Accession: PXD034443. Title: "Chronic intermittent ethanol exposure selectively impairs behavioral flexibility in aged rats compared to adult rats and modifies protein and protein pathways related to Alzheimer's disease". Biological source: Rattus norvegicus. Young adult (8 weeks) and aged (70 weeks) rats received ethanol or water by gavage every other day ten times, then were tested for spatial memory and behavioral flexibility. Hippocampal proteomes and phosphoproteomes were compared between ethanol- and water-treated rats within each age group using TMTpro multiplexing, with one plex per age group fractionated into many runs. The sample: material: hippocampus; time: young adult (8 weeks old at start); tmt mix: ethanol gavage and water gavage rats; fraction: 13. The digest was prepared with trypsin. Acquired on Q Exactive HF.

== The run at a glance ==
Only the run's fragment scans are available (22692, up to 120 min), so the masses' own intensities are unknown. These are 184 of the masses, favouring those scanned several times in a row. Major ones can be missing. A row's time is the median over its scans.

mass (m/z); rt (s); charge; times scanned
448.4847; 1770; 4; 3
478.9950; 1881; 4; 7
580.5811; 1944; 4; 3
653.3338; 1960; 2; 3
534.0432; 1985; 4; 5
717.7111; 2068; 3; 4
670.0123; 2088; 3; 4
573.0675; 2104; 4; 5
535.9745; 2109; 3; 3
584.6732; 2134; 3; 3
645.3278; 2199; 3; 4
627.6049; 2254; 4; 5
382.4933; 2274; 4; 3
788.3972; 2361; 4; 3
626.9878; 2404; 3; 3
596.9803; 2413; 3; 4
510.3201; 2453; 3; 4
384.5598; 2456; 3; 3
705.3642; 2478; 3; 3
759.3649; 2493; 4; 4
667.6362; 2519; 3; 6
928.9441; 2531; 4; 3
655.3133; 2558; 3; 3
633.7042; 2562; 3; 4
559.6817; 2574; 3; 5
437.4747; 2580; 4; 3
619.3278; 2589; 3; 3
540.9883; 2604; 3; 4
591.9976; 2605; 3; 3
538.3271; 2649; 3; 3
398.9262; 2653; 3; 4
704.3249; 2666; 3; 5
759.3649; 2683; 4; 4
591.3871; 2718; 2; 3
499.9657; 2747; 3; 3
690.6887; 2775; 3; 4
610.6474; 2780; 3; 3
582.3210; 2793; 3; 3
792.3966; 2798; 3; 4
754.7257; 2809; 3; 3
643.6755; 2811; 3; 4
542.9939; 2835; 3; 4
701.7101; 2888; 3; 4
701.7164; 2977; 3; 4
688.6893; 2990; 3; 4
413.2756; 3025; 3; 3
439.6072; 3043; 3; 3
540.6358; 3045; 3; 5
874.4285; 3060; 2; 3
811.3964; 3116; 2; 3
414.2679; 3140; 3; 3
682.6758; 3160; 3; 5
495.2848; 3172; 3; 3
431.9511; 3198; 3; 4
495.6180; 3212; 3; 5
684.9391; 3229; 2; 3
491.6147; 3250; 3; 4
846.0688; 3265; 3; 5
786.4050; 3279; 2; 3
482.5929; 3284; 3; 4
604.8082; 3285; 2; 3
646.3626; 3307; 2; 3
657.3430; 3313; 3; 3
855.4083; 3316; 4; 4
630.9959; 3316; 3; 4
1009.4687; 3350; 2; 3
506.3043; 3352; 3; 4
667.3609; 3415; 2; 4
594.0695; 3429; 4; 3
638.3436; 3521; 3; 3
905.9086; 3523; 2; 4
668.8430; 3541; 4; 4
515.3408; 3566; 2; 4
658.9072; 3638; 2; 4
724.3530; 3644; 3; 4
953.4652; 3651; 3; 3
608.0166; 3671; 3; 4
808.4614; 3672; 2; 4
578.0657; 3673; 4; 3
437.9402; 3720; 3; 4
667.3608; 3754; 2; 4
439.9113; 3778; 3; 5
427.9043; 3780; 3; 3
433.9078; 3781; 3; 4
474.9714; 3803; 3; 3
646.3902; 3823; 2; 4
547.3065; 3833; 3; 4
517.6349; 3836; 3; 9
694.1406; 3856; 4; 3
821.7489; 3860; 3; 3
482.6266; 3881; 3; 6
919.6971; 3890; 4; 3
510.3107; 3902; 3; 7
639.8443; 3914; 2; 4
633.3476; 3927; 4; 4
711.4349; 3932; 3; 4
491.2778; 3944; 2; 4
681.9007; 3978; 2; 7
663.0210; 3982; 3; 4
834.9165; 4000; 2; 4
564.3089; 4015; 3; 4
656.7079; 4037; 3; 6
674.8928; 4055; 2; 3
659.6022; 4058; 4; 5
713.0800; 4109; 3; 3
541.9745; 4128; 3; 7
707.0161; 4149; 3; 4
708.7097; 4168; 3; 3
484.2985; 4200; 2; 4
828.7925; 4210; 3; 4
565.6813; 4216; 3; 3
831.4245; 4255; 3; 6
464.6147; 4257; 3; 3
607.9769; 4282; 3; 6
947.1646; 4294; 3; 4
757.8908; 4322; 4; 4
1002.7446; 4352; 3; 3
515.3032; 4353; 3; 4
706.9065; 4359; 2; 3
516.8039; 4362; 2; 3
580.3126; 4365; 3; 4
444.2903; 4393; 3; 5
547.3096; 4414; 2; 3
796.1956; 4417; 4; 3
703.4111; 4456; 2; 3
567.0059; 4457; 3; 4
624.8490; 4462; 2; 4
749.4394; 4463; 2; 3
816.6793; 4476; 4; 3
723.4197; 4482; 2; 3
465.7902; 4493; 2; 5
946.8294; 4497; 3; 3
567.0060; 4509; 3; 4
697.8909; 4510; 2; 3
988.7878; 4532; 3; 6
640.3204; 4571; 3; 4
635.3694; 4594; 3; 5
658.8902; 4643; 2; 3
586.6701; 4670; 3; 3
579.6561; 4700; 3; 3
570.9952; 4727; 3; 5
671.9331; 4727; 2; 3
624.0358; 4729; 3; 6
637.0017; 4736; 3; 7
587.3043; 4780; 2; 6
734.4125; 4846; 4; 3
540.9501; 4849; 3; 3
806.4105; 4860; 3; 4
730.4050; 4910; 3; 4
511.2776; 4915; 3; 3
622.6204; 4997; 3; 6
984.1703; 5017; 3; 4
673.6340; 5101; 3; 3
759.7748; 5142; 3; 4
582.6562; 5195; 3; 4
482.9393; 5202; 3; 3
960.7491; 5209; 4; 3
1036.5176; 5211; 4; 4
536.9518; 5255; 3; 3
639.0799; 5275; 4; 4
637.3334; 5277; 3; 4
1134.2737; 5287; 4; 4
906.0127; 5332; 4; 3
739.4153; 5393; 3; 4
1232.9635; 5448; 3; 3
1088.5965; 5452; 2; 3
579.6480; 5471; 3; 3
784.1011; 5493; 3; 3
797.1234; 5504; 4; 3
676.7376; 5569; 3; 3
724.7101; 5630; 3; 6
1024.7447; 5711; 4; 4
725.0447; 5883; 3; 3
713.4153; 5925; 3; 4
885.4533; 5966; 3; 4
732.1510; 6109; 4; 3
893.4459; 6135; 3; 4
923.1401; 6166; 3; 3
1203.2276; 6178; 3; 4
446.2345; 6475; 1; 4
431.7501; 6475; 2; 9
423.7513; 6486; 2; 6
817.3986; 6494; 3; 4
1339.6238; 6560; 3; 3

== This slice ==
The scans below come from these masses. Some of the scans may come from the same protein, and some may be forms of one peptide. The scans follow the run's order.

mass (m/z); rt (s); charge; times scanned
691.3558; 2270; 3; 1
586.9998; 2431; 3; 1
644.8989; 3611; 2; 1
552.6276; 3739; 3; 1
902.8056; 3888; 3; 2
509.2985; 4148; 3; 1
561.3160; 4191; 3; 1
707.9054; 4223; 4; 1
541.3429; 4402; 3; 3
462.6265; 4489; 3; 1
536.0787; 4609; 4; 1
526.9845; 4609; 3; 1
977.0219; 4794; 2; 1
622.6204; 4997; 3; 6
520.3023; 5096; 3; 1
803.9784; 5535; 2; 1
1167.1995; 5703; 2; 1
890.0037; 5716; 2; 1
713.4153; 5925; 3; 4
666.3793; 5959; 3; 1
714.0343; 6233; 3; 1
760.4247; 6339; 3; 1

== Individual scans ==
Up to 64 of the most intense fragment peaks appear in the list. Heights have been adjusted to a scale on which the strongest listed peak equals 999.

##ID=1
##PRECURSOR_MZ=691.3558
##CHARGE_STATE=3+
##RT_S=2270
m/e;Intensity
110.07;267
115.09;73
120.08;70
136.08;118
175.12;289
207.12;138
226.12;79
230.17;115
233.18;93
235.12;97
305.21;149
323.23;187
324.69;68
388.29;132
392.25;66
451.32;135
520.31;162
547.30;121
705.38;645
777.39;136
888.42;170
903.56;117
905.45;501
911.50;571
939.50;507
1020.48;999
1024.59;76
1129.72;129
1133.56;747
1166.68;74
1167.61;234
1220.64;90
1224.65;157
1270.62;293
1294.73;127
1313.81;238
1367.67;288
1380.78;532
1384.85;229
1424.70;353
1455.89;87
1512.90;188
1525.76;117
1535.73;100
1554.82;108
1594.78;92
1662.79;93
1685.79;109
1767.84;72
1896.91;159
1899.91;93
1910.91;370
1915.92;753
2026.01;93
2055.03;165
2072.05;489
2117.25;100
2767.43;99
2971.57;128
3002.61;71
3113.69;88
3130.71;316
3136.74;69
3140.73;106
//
Best hit: (tmtpro)-SQQGPHIDQTEC(cam)VIR
Estimated probability: 0.99
Fragment assignments: immonium H 110.07, y_1 175.12, int PH-CO 207.12, int PH 235.12, whole tag 305.21, b_1 392.25, b_2 520.31, y_4 547.30, b_4 705.38, y_6 777.39, y_7-NH3 888.42, y_7 905.45, a_6 911.50, b_6 939.50, y_8 1020.48, y_9 1133.56, b_8 1167.61, y_10 1270.62, y_11 1367.67, y_12 1424.70, b_11 1525.76, y_13-NH3 1535.73, y_14-H2O 1662.79, b_12 1685.79, b_13-NH3 1767.84, precursor 2072.05

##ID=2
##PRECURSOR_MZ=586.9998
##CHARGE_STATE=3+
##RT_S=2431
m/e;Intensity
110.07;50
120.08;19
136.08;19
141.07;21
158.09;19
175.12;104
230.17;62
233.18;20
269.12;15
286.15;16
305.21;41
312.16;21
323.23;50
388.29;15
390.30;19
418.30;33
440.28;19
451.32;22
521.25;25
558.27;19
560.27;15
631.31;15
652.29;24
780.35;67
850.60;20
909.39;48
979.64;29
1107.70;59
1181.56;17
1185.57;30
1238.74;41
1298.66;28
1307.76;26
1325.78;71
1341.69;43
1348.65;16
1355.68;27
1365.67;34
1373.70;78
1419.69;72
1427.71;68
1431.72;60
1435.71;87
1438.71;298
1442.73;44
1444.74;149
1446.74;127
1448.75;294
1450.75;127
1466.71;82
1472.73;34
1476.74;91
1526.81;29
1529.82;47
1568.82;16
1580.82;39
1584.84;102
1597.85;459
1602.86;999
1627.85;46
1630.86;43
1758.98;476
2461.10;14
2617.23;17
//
Best hit: (tmtpro)-LK(tmtpro)EQMSMQR
Estimated probability: 0.90
Fragment assignments: y_1-NH3 158.09, y_1 175.12, y_2-NH3 286.15, whole tag 305.21, a_1 390.30, b_1 418.30, y_4 521.25, y_5 652.29, y_6 780.35, b_2 850.60, y_7 909.39, b_3 979.64, b_4 1107.70, b_5 1238.74, b_6-H2O 1307.76, b_6 1325.78, y_8 1341.69, precursor 1758.98

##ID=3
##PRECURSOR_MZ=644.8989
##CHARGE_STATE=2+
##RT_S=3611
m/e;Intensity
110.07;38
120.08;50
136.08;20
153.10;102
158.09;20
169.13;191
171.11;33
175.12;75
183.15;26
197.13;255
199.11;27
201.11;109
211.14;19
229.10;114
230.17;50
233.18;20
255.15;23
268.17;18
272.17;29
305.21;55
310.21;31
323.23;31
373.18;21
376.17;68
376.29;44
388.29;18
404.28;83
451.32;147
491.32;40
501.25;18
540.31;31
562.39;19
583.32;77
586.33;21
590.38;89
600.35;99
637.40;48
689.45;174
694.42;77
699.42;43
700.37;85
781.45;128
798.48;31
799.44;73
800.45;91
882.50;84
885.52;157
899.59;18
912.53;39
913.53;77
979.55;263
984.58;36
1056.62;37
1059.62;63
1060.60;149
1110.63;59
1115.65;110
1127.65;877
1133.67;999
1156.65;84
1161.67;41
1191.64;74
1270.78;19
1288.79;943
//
Best hit: (tmtpro)-VSVVPLGTGR
Estimated probability: 0.99
Fragment assignments: y_1-NH3 158.09, y_1 175.12, whole tag 305.21, y_4-NH3 373.18, a_1 376.29, b_1 404.28, b_2 491.32, a_3 562.39, y_6-NH3 583.32, b_3 590.38, y_6 600.35, b_4 689.45, y_7 699.42, y_8-NH3 781.45, y_8 798.48, y_9 885.52, b_6 899.59, precursor 1288.79

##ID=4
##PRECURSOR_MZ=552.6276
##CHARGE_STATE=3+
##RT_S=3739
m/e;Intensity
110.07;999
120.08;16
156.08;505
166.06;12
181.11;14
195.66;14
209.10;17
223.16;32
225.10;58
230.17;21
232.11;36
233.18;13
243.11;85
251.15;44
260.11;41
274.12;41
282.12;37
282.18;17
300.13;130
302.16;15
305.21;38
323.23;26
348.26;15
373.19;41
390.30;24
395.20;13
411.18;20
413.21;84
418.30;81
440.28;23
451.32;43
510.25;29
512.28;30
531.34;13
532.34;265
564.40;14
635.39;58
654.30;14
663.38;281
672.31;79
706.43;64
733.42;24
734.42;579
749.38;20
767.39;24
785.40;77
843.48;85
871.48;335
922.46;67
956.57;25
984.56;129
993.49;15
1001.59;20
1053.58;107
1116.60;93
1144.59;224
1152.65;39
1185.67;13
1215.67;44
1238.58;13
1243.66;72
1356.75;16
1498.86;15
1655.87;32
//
Best hit: (tmtpro)-INMAHLC(cam)VIGSH
Estimated probability: 0.99
Fragment assignments: immonium H 110.07, y_1 156.08, int AH-CO 181.11, int AH 209.10, int HL-CO 223.16, y_2-H2O 225.10, int C(cam)V-CO 232.11, y_2 243.11, int HL 251.15, int C(cam)V 260.11, int LC(cam) 274.12, y_3-H2O 282.12, y_3 300.13, whole tag 305.21, int LC(cam)V 373.19, a_1 390.30, y_4-H2O 395.20, int HLC(cam) 411.18, y_4 413.21, b_1 418.30, int HLC(cam)V 510.25, y_5 512.28, b_2 532.34, a_3 635.39, y_6-H2O 654.30, b_3 663.38, y_6 672.31, a_4 706.43, b_4 734.42, y_7-H2O 767.39, y_7 785.40, a_5 843.48, b_5 871.48, y_8 922.46, a_6 956.57, b_6 984.56, y_9 993.49, a_7 1116.60, b_7 1144.59, a_8 1215.67, y_11 1238.58, b_8 1243.66, b_9 1356.75, precursor 1655.87

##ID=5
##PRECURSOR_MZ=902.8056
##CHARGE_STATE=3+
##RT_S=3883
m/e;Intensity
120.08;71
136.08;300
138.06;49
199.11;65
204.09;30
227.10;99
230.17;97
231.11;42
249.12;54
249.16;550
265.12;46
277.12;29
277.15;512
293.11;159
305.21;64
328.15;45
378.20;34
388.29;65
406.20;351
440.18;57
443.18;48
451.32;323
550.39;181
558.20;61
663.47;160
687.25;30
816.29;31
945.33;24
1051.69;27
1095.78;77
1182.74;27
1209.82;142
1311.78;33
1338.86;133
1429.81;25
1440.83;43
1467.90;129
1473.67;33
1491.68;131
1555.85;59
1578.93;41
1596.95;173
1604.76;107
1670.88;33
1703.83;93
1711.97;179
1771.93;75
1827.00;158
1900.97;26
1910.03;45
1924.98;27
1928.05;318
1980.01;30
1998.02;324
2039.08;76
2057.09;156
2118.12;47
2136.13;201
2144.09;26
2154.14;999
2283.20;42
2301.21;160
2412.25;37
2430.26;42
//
Best hit: IYEFPETDDEEENK(tmtpro)LVK(tmtpro)
Estimated probability: 0.99
Fragment assignments: immonium F 120.08, immonium Y 136.08, int PE-CO 199.11, int PE 227.10, int EF-CO 249.12, a_2 249.16, int YE-CO 265.12, int EF 277.12, b_2 277.15, int YE 293.11, whole tag 305.21, int PET 328.15, a_3 378.20, b_3 406.20, int YEF 440.18, int PETD 443.18, y_1 451.32, y_2 550.39, int PETDD 558.20, y_3 663.47, int PETDDE 687.25, y_4 1095.78, y_5 1209.82, y_6 1338.86, y_7 1467.90, y_8-H2O 1578.93, y_8 1596.95, y_9 1711.97, y_10 1827.00, y_11-H2O 1910.03, y_11 1928.05, y_12-H2O 2039.08, y_12 2057.09, y_13-H2O 2136.13, y_13 2154.14, y_14-H2O 2283.20, y_14 2301.21, y_15-H2O 2412.25, y_15 2430.26

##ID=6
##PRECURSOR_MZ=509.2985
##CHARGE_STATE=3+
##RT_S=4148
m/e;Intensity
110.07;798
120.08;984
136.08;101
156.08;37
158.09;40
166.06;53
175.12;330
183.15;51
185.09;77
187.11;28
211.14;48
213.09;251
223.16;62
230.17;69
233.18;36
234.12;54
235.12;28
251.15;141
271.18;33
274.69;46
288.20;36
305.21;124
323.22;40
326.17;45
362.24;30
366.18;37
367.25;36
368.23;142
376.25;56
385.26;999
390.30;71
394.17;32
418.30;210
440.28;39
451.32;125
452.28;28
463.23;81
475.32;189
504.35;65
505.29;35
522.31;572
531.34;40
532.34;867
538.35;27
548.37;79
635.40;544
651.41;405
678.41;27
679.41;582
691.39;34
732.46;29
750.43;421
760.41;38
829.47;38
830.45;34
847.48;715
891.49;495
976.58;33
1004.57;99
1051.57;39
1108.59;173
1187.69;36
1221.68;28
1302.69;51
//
Best hit: (tmtpro)-LGGFPDLHPLR
Estimated probability: 0.99
Fragment assignments: immonium H 110.07, immonium F 120.08, y_1-NH3 158.09, y_1 175.12, int PL-CO 183.15, int PD-CO 185.09, int PL 211.14, int PD 213.09, int LH-CO 223.16, int HP 235.12, int LH 251.15, y_2-NH3 271.18, y_2 288.20, whole tag 305.21, int PDL 326.17, int DLH 366.18, y_3-H2O 367.25, y_3-NH3 368.23, y_3 385.26, a_1 390.30, b_1 418.30, int PDLH 463.23, b_2 475.32, a_3 504.35, y_4-NH3 505.29, y_4 522.31, b_3 532.34, y_5 635.40, a_4 651.41, b_4 679.41, y_6 750.43, y_7-H2O 829.47, y_7-NH3 830.45, y_7 847.48, b_6 891.49, a_7 976.58, b_7 1004.57, y_9 1051.57, y_10 1108.59

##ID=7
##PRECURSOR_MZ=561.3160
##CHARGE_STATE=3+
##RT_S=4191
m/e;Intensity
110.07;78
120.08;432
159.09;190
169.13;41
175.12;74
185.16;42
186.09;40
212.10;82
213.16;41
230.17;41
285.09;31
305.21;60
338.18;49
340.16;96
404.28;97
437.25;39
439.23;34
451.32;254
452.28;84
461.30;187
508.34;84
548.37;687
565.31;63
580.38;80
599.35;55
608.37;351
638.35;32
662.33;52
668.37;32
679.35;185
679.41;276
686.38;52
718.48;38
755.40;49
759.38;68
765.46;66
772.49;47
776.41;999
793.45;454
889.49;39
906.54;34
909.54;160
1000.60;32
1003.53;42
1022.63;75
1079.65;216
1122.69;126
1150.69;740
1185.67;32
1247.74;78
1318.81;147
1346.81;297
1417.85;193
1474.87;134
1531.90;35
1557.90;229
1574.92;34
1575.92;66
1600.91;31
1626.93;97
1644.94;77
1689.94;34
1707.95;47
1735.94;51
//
Best hit: (tmtpro)-VGFANLPNQVYR
Estimated probability: 0.99
Fragment assignments: immonium F 120.08, y_1 175.12, int AN 186.09, int PN 212.10, whole tag 305.21, y_2 338.18, int PNQ 340.16, b_1 404.28, y_3 437.25, int NLPN 439.23, b_2 461.30, y_4 565.31, a_3 580.38, b_3 608.37, y_5-NH3 662.33, y_5 679.35, b_4 679.41, y_6-NH3 759.38, a_5 765.46, y_6 776.41, b_5 793.45, y_7 889.49, b_6 906.54, y_8 1003.53

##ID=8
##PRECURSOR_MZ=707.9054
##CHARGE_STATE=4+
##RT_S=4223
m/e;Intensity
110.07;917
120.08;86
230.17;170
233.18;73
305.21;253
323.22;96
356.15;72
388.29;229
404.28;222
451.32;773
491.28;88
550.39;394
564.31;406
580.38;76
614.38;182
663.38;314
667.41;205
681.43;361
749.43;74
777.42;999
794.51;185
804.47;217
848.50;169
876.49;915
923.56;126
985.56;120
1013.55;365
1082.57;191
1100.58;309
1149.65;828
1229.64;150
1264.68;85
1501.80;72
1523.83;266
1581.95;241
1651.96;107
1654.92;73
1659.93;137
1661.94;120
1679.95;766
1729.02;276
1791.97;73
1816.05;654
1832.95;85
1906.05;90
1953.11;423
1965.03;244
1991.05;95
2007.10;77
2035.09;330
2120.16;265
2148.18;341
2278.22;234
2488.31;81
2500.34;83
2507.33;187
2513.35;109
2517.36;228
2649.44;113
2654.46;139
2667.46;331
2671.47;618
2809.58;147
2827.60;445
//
Best hit: (tmtpro)-VC(cam)VNVHSFK(tmtpro)PEELMVK(tmtpro)
Estimated probability: 0.99
Fragment assignments: immonium H 110.07, immonium F 120.08, whole tag 305.21, int PEE 356.15, b_1 404.28, y_1 451.32, y_2 550.39, b_2 564.31, int FK(tmtpro) 580.38, b_3 663.38, int SFK(tmtpro) 667.41, y_3 681.43, a_4 749.43, b_4 777.42, y_4 794.51, int HSFK(tmtpro) 804.47, a_5 848.50, b_5 876.49, y_5 923.56, a_6 985.56, b_6 1013.55, b_7-H2O 1082.57, b_7 1100.58, y_7 1149.65, b_8-H2O 1229.64, y_8 1581.95, a_9 1651.96, b_9-H2O 1661.94, b_9 1679.95, y_9 1729.02, y_10 1816.05, b_11 1906.05, y_11 1953.11, a_12 2007.10, b_12 2035.09, b_13 2148.18

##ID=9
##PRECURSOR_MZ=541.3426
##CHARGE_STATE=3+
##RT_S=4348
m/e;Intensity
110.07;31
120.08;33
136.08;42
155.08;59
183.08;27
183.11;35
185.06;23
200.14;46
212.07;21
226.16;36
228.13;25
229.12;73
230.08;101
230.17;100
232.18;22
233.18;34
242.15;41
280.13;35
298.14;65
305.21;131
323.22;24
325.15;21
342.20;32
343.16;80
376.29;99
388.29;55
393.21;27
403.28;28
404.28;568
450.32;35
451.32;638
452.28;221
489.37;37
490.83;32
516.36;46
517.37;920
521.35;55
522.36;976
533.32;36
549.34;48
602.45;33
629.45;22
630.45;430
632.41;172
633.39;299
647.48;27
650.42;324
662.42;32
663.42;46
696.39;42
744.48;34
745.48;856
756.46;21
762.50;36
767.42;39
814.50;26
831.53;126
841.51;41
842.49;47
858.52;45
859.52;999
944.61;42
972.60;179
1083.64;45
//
Best hit: (tmtpro)-VILDNLQAK(tmtpro)
Estimated probability: 0.99
Fragment assignments: int NL-CO 200.14, y_1++ 226.16, int NL 228.13, int LD 229.12, int DN 230.08, int LQ 242.15, whole tag 305.21, int ILD 342.20, int LDN 343.16, a_1 376.29, b_1 404.28, y_1 451.32, a_2 489.37, b_2 517.37, y_2 522.36, a_3 602.45, b_3 630.45, y_3-H2O 632.41, y_3-NH3 633.39, y_3 650.42, b_4 745.48, a_5 831.53, b_5-H2O 841.51, b_5-NH3 842.49, b_5 859.52, a_6 944.61, b_6 972.60, b_7-NH3 1083.64

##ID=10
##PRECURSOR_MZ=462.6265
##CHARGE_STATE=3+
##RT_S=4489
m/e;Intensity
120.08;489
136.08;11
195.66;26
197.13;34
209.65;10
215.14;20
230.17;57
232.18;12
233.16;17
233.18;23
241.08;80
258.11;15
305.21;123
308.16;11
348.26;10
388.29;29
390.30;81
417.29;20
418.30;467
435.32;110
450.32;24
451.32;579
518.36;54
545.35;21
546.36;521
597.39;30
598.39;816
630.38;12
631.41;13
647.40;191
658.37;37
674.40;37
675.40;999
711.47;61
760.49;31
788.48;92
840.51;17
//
Best hit: (tmtpro)-LAGELFK(tmtpro)
Estimated probability: 0.45
Alternatives: (tmtpro)-LAGEFLK(tmtpro) (0.30)
Fragment assignments (first sequence): immonium F 120.08, int AGE 258.11, whole tag 305.21, a_1 390.30, b_1 418.30, y_1 451.32, a_3 518.36, b_3 546.36, y_2 598.39, a_4 647.40, b_4 675.40, y_3 711.47, a_5 760.49, b_5 788.48, y_4 840.51

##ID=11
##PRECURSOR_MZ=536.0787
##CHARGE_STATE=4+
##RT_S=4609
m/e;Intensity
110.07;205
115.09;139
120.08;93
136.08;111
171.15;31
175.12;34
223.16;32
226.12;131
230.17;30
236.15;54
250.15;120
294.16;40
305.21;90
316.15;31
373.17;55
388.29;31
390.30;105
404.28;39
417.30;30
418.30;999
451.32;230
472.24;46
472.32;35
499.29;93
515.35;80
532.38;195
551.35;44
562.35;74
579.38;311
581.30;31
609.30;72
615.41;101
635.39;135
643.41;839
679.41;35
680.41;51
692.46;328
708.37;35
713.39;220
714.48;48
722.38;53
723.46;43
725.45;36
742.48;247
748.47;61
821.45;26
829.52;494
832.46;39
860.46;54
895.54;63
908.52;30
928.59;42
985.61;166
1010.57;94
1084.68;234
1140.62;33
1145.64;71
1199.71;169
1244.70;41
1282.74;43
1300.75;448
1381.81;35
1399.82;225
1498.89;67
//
Best hit: (tmtpro)-LPQVVTDVGVHLQK(tmtpro)
Estimated probability: 0.99
Fragment assignments: immonium H 110.07, int PQ 226.12, int GVH 294.16, whole tag 305.21, int VTD 316.15, int TDVG 373.17, a_1 390.30, b_1 418.30, y_1 451.32, b_2 515.35, y_2-NH3 562.35, y_2 579.38, a_3 615.41, b_3 643.41, y_3 692.46, a_4 714.48, b_4-NH3 725.45, b_4 742.48, y_4 829.52, y_5 928.59, y_6 985.61, y_7 1084.68, y_8 1199.71, y_9-H2O 1282.74, y_9 1300.75, y_10-H2O 1381.81, y_10 1399.82, y_11 1498.89
Probable second peptide in the scan: (tmtpro)-GHVDFIYLALR, 3+, precursor 536.65. Ions: y_1 175.12, y_4 472.32, b_2 499.29, y_5 635.39, b_4 713.39, y_6 748.47, b_5 860.46, y_7 895.54, y_8 1010.57

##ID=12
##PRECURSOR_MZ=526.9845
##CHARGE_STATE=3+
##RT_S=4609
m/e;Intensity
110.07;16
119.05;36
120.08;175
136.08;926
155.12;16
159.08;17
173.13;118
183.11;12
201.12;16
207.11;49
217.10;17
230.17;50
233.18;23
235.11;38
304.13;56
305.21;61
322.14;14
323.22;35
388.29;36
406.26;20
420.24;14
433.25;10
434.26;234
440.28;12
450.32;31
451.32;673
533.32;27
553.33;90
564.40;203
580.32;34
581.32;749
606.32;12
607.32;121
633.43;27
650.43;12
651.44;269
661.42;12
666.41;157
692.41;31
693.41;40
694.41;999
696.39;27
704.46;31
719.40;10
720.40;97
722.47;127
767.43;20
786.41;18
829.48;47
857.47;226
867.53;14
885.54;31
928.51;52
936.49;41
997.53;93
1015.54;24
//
Best hit: (tmtpro)-EFIYASLK(tmtpro)
Estimated probability: 0.99
Fragment assignments: immonium F 120.08, immonium Y 136.08, int AS 159.08, int SL-CO 173.13, int SL-H2O 183.11, int SL 201.12, int YA-CO 207.11, int YA 235.11, int YAS-H2O 304.13, whole tag 305.21, int YAS 322.14, a_1 406.26, b_1 434.26, y_1 451.32, a_2 553.33, y_2 564.40, b_2 581.32, y_3-H2O 633.43, y_3 651.44, a_3 666.41, b_3 694.41, y_4-H2O 704.46, y_4 722.47, a_4 829.48, b_4 857.47, y_5-H2O 867.53, y_5 885.54, b_5 928.51, b_6-H2O 997.53, b_6 1015.54

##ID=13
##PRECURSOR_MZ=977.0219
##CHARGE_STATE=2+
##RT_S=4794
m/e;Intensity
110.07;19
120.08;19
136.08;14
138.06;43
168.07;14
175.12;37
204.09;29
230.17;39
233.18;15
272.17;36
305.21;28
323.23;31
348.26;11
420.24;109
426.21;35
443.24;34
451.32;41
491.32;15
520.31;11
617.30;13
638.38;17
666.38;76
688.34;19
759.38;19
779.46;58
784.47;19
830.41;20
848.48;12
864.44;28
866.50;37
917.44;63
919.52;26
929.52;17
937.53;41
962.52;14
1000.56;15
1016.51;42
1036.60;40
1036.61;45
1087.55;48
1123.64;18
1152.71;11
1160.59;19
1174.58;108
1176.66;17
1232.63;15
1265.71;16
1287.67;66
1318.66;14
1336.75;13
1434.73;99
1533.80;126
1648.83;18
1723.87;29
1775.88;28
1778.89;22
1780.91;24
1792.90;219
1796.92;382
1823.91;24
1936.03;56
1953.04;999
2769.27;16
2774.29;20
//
Best hit: (tmtpro)-DVFLSAVSAAASSPGNR
Estimated probability: 0.99
Fragment assignments: immonium F 120.08, y_1 175.12, whole tag 305.21, b_1 420.24, y_4-NH3 426.21, y_4 443.24, a_2 491.32, y_6 617.30, a_3 638.38, b_3 666.38, y_7 688.34, y_8 759.38, b_4 779.46, y_9 830.41, b_5-H2O 848.48, b_5 866.50, y_10 917.44, b_6-H2O 919.52, b_6 937.53, y_11 1016.51, b_7 1036.60, y_12 1087.55, b_8 1123.64, y_13 1174.58, b_9-H2O 1176.66, b_10 1265.71, y_14 1287.67, b_11 1336.75, y_15 1434.73, y_16 1533.80, precursor 1953.04

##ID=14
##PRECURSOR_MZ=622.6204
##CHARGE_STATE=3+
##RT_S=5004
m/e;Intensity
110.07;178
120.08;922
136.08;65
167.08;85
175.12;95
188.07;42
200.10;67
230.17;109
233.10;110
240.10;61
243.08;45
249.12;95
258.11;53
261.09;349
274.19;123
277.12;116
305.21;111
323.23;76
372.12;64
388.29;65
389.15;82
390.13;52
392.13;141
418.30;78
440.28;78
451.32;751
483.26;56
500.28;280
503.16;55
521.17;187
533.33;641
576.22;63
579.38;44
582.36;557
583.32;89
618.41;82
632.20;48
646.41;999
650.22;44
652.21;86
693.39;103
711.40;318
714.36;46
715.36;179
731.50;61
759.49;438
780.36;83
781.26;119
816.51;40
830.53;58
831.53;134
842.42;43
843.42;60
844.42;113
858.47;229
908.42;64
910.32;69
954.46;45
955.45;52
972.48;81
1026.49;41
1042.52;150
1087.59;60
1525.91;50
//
Best hit: MEMEMEQVFEMK(tmtpro)
Estimated probability: 0.99
Fragment assignments: immonium F 120.08, a_2 233.10, int EQ-H2O 240.10, b_2-H2O 243.08, int FE-CO 249.12, int EQ 258.11, b_2 261.09, int FE 277.12, whole tag 305.21, int EME-H2O 372.12, int MEQ 389.15, int EME 390.13, b_3 392.13, y_1 451.32, b_4-H2O 503.16, b_4 521.17, y_2 582.36, b_5 652.21, y_3-H2O 693.39, y_3 711.40, b_6 781.26, y_4 858.47

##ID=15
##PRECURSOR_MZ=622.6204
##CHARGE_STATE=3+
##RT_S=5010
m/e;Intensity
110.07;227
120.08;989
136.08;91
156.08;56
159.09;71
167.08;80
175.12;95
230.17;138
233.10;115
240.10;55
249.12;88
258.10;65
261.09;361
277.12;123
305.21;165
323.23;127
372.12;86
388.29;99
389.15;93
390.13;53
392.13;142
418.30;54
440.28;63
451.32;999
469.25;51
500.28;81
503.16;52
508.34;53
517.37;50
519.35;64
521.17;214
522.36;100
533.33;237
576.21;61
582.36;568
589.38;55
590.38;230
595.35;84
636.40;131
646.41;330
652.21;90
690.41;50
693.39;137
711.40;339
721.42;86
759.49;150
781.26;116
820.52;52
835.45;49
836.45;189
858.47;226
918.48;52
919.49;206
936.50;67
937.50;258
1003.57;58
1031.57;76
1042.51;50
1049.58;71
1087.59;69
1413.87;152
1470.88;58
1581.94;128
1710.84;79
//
The same precursor as scan 14 and at about the same time. The peaks in common include scan 14's b_3, b_4, b_5, b_6, y_1, y_2, y_3 and y_4.
Best hit: MEMEMEQVFEMK(tmtpro)
Estimated probability: 0.99
Fragment assignments: immonium F 120.08, a_2 233.10, int FE-CO 249.12, b_2 261.09, int FE 277.12, whole tag 305.21, int EME-H2O 372.12, int MEQ 389.15, int EME 390.13, b_3 392.13, y_1 451.32, b_4-H2O 503.16, b_4 521.17, y_2 582.36, b_5 652.21, y_3-H2O 693.39, y_3 711.40, b_6 781.26, y_4 858.47

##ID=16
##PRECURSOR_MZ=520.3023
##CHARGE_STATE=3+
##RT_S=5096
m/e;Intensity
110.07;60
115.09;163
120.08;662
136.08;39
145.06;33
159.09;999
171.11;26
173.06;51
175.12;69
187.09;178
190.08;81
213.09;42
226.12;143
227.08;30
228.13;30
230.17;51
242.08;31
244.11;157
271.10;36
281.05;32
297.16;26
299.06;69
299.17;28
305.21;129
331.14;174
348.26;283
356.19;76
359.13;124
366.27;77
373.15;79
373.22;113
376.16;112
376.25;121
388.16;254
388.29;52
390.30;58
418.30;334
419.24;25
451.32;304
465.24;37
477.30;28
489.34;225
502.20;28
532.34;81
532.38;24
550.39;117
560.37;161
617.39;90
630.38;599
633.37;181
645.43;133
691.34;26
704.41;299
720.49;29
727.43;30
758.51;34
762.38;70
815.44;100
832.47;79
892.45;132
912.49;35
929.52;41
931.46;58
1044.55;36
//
Best hit: (tmtpro)-LPDPQALFPTR
Estimated probability: 0.99
Fragment assignments: immonium F 120.08, y_1 175.12, int PQA 297.16, whole tag 305.21, y_3-NH3 356.19, y_3 373.22, a_1 390.30, b_1 418.30, b_3 630.38, y_5 633.37, y_6 704.41, b_4 727.43, y_7-NH3 815.44, y_7 832.47, y_8-NH3 912.49, y_8 929.52, y_9 1044.55

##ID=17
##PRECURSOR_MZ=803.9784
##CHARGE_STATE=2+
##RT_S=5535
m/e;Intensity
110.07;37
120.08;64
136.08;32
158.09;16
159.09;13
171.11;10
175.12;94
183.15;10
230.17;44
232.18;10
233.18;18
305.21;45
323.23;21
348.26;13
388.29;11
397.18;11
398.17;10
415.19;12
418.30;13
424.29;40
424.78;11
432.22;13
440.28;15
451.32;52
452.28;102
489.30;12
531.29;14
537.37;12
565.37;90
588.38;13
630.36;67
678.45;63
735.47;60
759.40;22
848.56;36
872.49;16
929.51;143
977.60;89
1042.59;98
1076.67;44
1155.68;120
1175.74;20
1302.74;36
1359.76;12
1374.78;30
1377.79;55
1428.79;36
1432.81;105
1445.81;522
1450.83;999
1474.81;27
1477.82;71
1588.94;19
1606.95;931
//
Best hit: (tmtpro)-FLIGLEVVQER
Estimated probability: 0.99
Fragment assignments: immonium F 120.08, y_1-NH3 158.09, y_1 175.12, whole tag 305.21, y_3-NH3 415.19, a_1 424.29, y_3 432.22, b_1 452.28, y_4 531.29, a_2 537.37, b_2 565.37, y_5 630.36, b_3 678.45, b_4 735.47, y_6 759.40, b_5 848.56, y_7 872.49, y_8 929.51, b_6 977.60, y_9 1042.59, b_7 1076.67, y_10 1155.68, b_8 1175.74, precursor 1606.95

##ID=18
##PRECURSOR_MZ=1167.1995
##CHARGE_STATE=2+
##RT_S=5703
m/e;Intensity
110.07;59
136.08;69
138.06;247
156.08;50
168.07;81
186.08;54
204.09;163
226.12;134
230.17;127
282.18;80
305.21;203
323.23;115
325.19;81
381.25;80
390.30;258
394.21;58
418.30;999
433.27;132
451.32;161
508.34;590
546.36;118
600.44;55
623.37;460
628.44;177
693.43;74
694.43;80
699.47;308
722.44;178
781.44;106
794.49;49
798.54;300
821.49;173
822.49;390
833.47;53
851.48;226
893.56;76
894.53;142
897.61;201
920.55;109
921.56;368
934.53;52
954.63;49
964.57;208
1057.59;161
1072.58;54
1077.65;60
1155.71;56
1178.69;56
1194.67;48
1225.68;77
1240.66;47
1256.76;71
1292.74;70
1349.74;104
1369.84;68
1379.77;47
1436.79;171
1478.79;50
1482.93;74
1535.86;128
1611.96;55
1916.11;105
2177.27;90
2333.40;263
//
Best hit: (tmtpro)-LPLAVVGSNTIIEVN(deam)GK(tmtpro)
Estimated probability: 0.99
Fragment assignments: int PLA 282.18, whole tag 305.21, int PLAV 381.25, a_1 390.30, b_1 418.30, y_1 451.32, y_2 508.34, a_3 600.44, y_3 623.37, b_3 628.44, b_4 699.47, y_4 722.44, b_5 798.54, y_5-H2O 833.47, y_5 851.48, b_6 897.61, b_7 954.63, y_6 964.57, y_7 1077.65, b_9 1155.71, y_8 1178.69, b_10 1256.76, y_9 1292.74, b_11 1369.84, y_10 1379.77, y_11 1436.79, b_12 1482.93, y_12 1535.86, b_13 1611.96, y_16 1916.11, precursor 2333.40

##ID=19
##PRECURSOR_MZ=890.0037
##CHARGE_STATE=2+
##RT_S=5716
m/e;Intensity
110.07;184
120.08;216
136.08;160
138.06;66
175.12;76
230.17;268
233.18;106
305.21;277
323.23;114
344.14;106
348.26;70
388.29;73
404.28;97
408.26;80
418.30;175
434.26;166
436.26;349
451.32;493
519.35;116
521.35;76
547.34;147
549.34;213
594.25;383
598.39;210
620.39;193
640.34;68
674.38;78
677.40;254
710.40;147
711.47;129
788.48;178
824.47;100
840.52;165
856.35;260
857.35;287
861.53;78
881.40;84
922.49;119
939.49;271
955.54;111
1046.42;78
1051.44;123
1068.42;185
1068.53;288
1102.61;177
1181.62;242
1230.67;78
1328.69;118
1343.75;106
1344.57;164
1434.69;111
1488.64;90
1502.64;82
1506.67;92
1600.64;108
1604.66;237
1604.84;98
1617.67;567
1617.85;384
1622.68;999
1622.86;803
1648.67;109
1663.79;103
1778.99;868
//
Best hit: (tmtpro)-MLQFDELFK(tmtpro)
Estimated probability: 0.99
Fragment assignments: immonium F 120.08, whole tag 305.21, a_1 408.26, b_1 436.26, y_1 451.32, a_2 521.35, b_2 549.34, y_2 598.39, b_3 677.40, y_3 711.47, b_4 824.47, y_4 840.52, b_5 939.49, y_5 955.54, y_6 1102.61, b_7 1181.62, y_7 1230.67, b_8 1328.69, y_8 1343.75

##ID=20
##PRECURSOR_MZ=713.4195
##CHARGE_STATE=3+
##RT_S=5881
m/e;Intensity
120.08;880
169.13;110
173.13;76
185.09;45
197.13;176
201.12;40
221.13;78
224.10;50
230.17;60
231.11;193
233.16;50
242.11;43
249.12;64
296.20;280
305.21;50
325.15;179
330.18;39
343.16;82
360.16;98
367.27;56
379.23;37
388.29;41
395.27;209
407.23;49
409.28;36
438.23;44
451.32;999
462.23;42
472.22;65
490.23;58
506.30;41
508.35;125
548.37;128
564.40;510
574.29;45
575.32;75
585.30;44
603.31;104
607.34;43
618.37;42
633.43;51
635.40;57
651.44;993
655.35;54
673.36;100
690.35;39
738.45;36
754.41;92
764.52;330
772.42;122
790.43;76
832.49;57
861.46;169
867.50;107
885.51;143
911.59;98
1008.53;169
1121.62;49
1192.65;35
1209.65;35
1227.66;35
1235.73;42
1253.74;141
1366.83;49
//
Best hit: FTEPVVVLPSGTFLSLK(tmtpro)
Estimated probability: 0.99
Fragment assignments: immonium F 120.08, int PV-CO 169.13, int LS-CO 173.13, int PS 185.09, int PV 197.13, int LS 201.12, a_2 221.13, int PSG-H2O 224.10, b_2-H2O 231.11, int PSG 242.11, b_2 249.12, int PVV 296.20, whole tag 305.21, int PSGT 343.16, b_3-H2O 360.16, int PVVV 395.27, int VVLP 409.28, y_1 451.32, int PSGTF 490.23, int PVVVL 508.35, y_2 564.40, b_5 574.29, int PSGTFL 603.31, y_9-H2O++ 618.37, y_3-H2O 633.43, y_3 651.44, b_6-H2O 655.35, b_6 673.36, b_7-H2O 754.41, y_4 764.52, b_7 772.42, b_8-H2O 867.50, b_8 885.51, y_5 911.59, b_12-H2O 1209.65, b_12 1227.66, y_9-H2O 1235.73, y_9 1253.74, y_10 1366.83

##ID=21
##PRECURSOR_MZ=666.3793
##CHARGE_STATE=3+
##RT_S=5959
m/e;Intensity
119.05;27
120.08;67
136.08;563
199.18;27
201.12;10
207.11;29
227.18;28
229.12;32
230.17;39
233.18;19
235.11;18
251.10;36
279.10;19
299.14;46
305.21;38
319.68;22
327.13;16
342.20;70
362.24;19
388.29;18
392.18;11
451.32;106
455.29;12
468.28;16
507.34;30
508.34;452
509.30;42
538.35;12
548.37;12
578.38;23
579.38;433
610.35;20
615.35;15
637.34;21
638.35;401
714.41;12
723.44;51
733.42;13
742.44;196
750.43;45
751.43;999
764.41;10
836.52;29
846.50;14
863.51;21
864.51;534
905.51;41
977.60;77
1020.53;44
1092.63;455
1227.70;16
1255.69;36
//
Best hit: (tmtpro)-GFELLLDYYAGK(tmtpro)
Estimated probability: 0.99
Fragment assignments: immonium F 120.08, immonium Y 136.08, int LL-CO 199.18, int LD-CO 201.12, int YA-CO 207.11, int LL 227.18, int LD 229.12, int YA 235.11, int DY-CO 251.10, int DY 279.10, int YY-CO 299.14, whole tag 305.21, int YY 327.13, int LLD 342.20, b_1 362.24, int LDY 392.18, y_1 451.32, int LLLD 455.29, y_2 508.34, b_2 509.30, y_3 579.38, a_3 610.35, y_8-NH3++ 615.35, b_3 638.35, a_4 723.44, b_4-H2O 733.42, y_4 742.44, b_4 751.43, a_5 836.52, b_5-H2O 846.50, b_5 864.51, y_5 905.51, b_6 977.60, y_6 1020.53, b_7 1092.63, a_8 1227.70, b_8 1255.69

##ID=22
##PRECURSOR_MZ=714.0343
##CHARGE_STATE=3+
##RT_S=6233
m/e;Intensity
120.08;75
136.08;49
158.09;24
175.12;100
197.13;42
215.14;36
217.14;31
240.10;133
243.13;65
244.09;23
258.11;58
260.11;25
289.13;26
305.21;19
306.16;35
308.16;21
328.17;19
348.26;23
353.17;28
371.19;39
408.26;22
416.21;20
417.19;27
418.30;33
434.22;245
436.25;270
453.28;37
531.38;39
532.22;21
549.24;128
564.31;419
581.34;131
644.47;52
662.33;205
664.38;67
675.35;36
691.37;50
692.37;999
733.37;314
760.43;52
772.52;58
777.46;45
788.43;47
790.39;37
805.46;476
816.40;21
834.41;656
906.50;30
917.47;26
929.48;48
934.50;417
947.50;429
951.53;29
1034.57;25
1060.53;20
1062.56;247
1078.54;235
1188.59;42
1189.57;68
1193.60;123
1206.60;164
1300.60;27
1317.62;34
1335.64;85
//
Best hit: (tmtpro)-MQQLEQMLTALDQMR
Estimated probability: 0.99
Fragment assignments: y_1-NH3 158.09, y_1 175.12, int LT-H2O 197.13, int LT 215.14, int EQ-H2O 240.10, int LE 243.13, int DQ 244.09, int EQ 258.11, int QM 260.11, y_2-NH3 289.13, whole tag 305.21, y_2 306.16, int QLE 371.19, a_1 408.26, y_3-NH3 417.19, y_3 434.22, b_1 436.25, y_4-NH3 532.22, y_4 549.24, b_2 564.31, y_5 662.33, a_3 664.38, b_3-NH3 675.35, b_3 692.37, y_6 733.37, a_4 777.46, b_4-NH3 788.43, b_4 805.46, y_7-H2O 816.40, y_7 834.41, a_5 906.50, b_5-NH3 917.47, y_8-H2O 929.48, b_5 934.50, y_8 947.50, a_6 1034.57, y_9-H2O 1060.53, b_6 1062.56, y_9 1078.54, y_10-H2O 1188.59, y_10-NH3 1189.57, b_7 1193.60, y_10 1206.60, y_11-H2O 1317.62, y_11 1335.64

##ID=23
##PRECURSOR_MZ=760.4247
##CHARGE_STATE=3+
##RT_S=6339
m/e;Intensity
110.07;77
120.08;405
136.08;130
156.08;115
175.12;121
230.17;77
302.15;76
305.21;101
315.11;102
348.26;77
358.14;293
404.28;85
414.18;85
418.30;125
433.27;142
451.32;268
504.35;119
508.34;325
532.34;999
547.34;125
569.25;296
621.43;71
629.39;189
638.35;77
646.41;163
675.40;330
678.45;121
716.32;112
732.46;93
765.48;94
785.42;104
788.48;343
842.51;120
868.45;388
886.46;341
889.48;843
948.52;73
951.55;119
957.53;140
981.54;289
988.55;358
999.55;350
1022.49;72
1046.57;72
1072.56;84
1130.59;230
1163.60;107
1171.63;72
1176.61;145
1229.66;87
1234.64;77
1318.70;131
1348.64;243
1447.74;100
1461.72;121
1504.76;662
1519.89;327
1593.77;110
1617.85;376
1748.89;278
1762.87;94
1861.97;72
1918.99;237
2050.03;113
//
Best hit: (tmtpro)-GFEFTLMVVGESGLGK(tmtpro)
Estimated probability: 0.99
Fragment assignments: immonium F 120.08, whole tag 305.21, y_1 451.32, y_2 508.34, y_3 621.43, b_3 638.35, y_4 678.45, y_5 765.48, b_4 785.42, b_5-H2O 868.45, b_5 886.46, y_7 951.55, b_6-H2O 981.54, b_6 999.55, b_7 1130.59, b_8 1229.66

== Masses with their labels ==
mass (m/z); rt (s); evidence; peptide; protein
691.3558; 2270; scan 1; (tmtpro)-SQQGPHIDQTEC(cam)VIR; St6galnac5
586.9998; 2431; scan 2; (tmtpro)-LK(tmtpro)EQMSMQR; Exoc6
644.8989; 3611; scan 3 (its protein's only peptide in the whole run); (tmtpro)-VSVVPLGTGR; Ebp (rests on one peptide)
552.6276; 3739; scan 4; (tmtpro)-INMAHLC(cam)VIGSH; Pygb
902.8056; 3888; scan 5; IYEFPETDDEEENK(tmtpro)LVK(tmtpro); Septin7
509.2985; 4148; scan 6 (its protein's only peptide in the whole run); (tmtpro)-LGGFPDLHPLR; Lrrc10b (rests on one peptide)
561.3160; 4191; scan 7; (tmtpro)-VGFANLPNQVYR; Septin7
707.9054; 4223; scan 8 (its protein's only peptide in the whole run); (tmtpro)-VC(cam)VNVHSFK(tmtpro)PEELMVK(tmtpro); Hspb8 (rests on one peptide)
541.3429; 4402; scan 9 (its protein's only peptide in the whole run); (tmtpro)-VILDNLQAK(tmtpro); Vwa8 (rests on one peptide)
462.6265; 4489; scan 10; (tmtpro)-LAGELFK(tmtpro) (only a guess); -
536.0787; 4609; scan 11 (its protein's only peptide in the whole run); (tmtpro)-LPQVVTDVGVHLQK(tmtpro); Lrrc8a (rests on one peptide)
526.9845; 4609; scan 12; (tmtpro)-EFIYASLK(tmtpro); Exoc6
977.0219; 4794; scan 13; (tmtpro)-DVFLSAVSAAASSPGNR; Tdrd7
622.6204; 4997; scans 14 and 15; MEMEMEQVFEMK(tmtpro); Septin7
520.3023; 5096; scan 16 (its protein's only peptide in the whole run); (tmtpro)-LPDPQALFPTR; Map3k10 (rests on one peptide)
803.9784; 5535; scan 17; (tmtpro)-FLIGLEVVQER; Sphkap
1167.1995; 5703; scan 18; (tmtpro)-LPLAVVGSNTIIEVN(deam)GK(tmtpro); Septin7
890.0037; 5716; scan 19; (tmtpro)-MLQFDELFK(tmtpro); St6galnac5
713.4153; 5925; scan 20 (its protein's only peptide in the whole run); FTEPVVVLPSGTFLSLK(tmtpro); Stxbp5l (rests on one peptide)
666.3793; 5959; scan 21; (tmtpro)-GFELLLDYYAGK(tmtpro); Sphkap
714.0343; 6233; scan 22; (tmtpro)-MQQLEQMLTALDQMR; Stat3
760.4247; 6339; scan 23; (tmtpro)-GFEFTLMVVGESGLGK(tmtpro); Septin7 (or a close relative)

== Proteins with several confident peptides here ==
- Scans 1 and 19: 2 peptides of Alpha-N-acetylgalactosaminide alpha-2,6-sialyltransferase 5 (St6galnac5, A0A9K3Y7N2). These scans cover residues 111-125 and 212-220 of its 339 residues.
- Scans 2 and 12: 2 peptides of Exocyst complex component 6 (Exoc6, O54923). These scans cover residues 145-153 and 494-501 of its 804 residues.
- Scans 5, 7, 14, 15, 18 and 23: 5 peptides of Septin-7 (Septin7, Q9WVC0). These scans cover residues 30-41, 47-62, 221-237, 243-259 and 352-363 of its 436 residues. 1 of the peptides could also come from a close relative.
- Scans 17 and 21: 2 peptides of A-kinase anchor protein SPHKAP (Sphkap, P0C6C0). These scans cover residues 176-186 and 1124-1135 of its 1683 residues.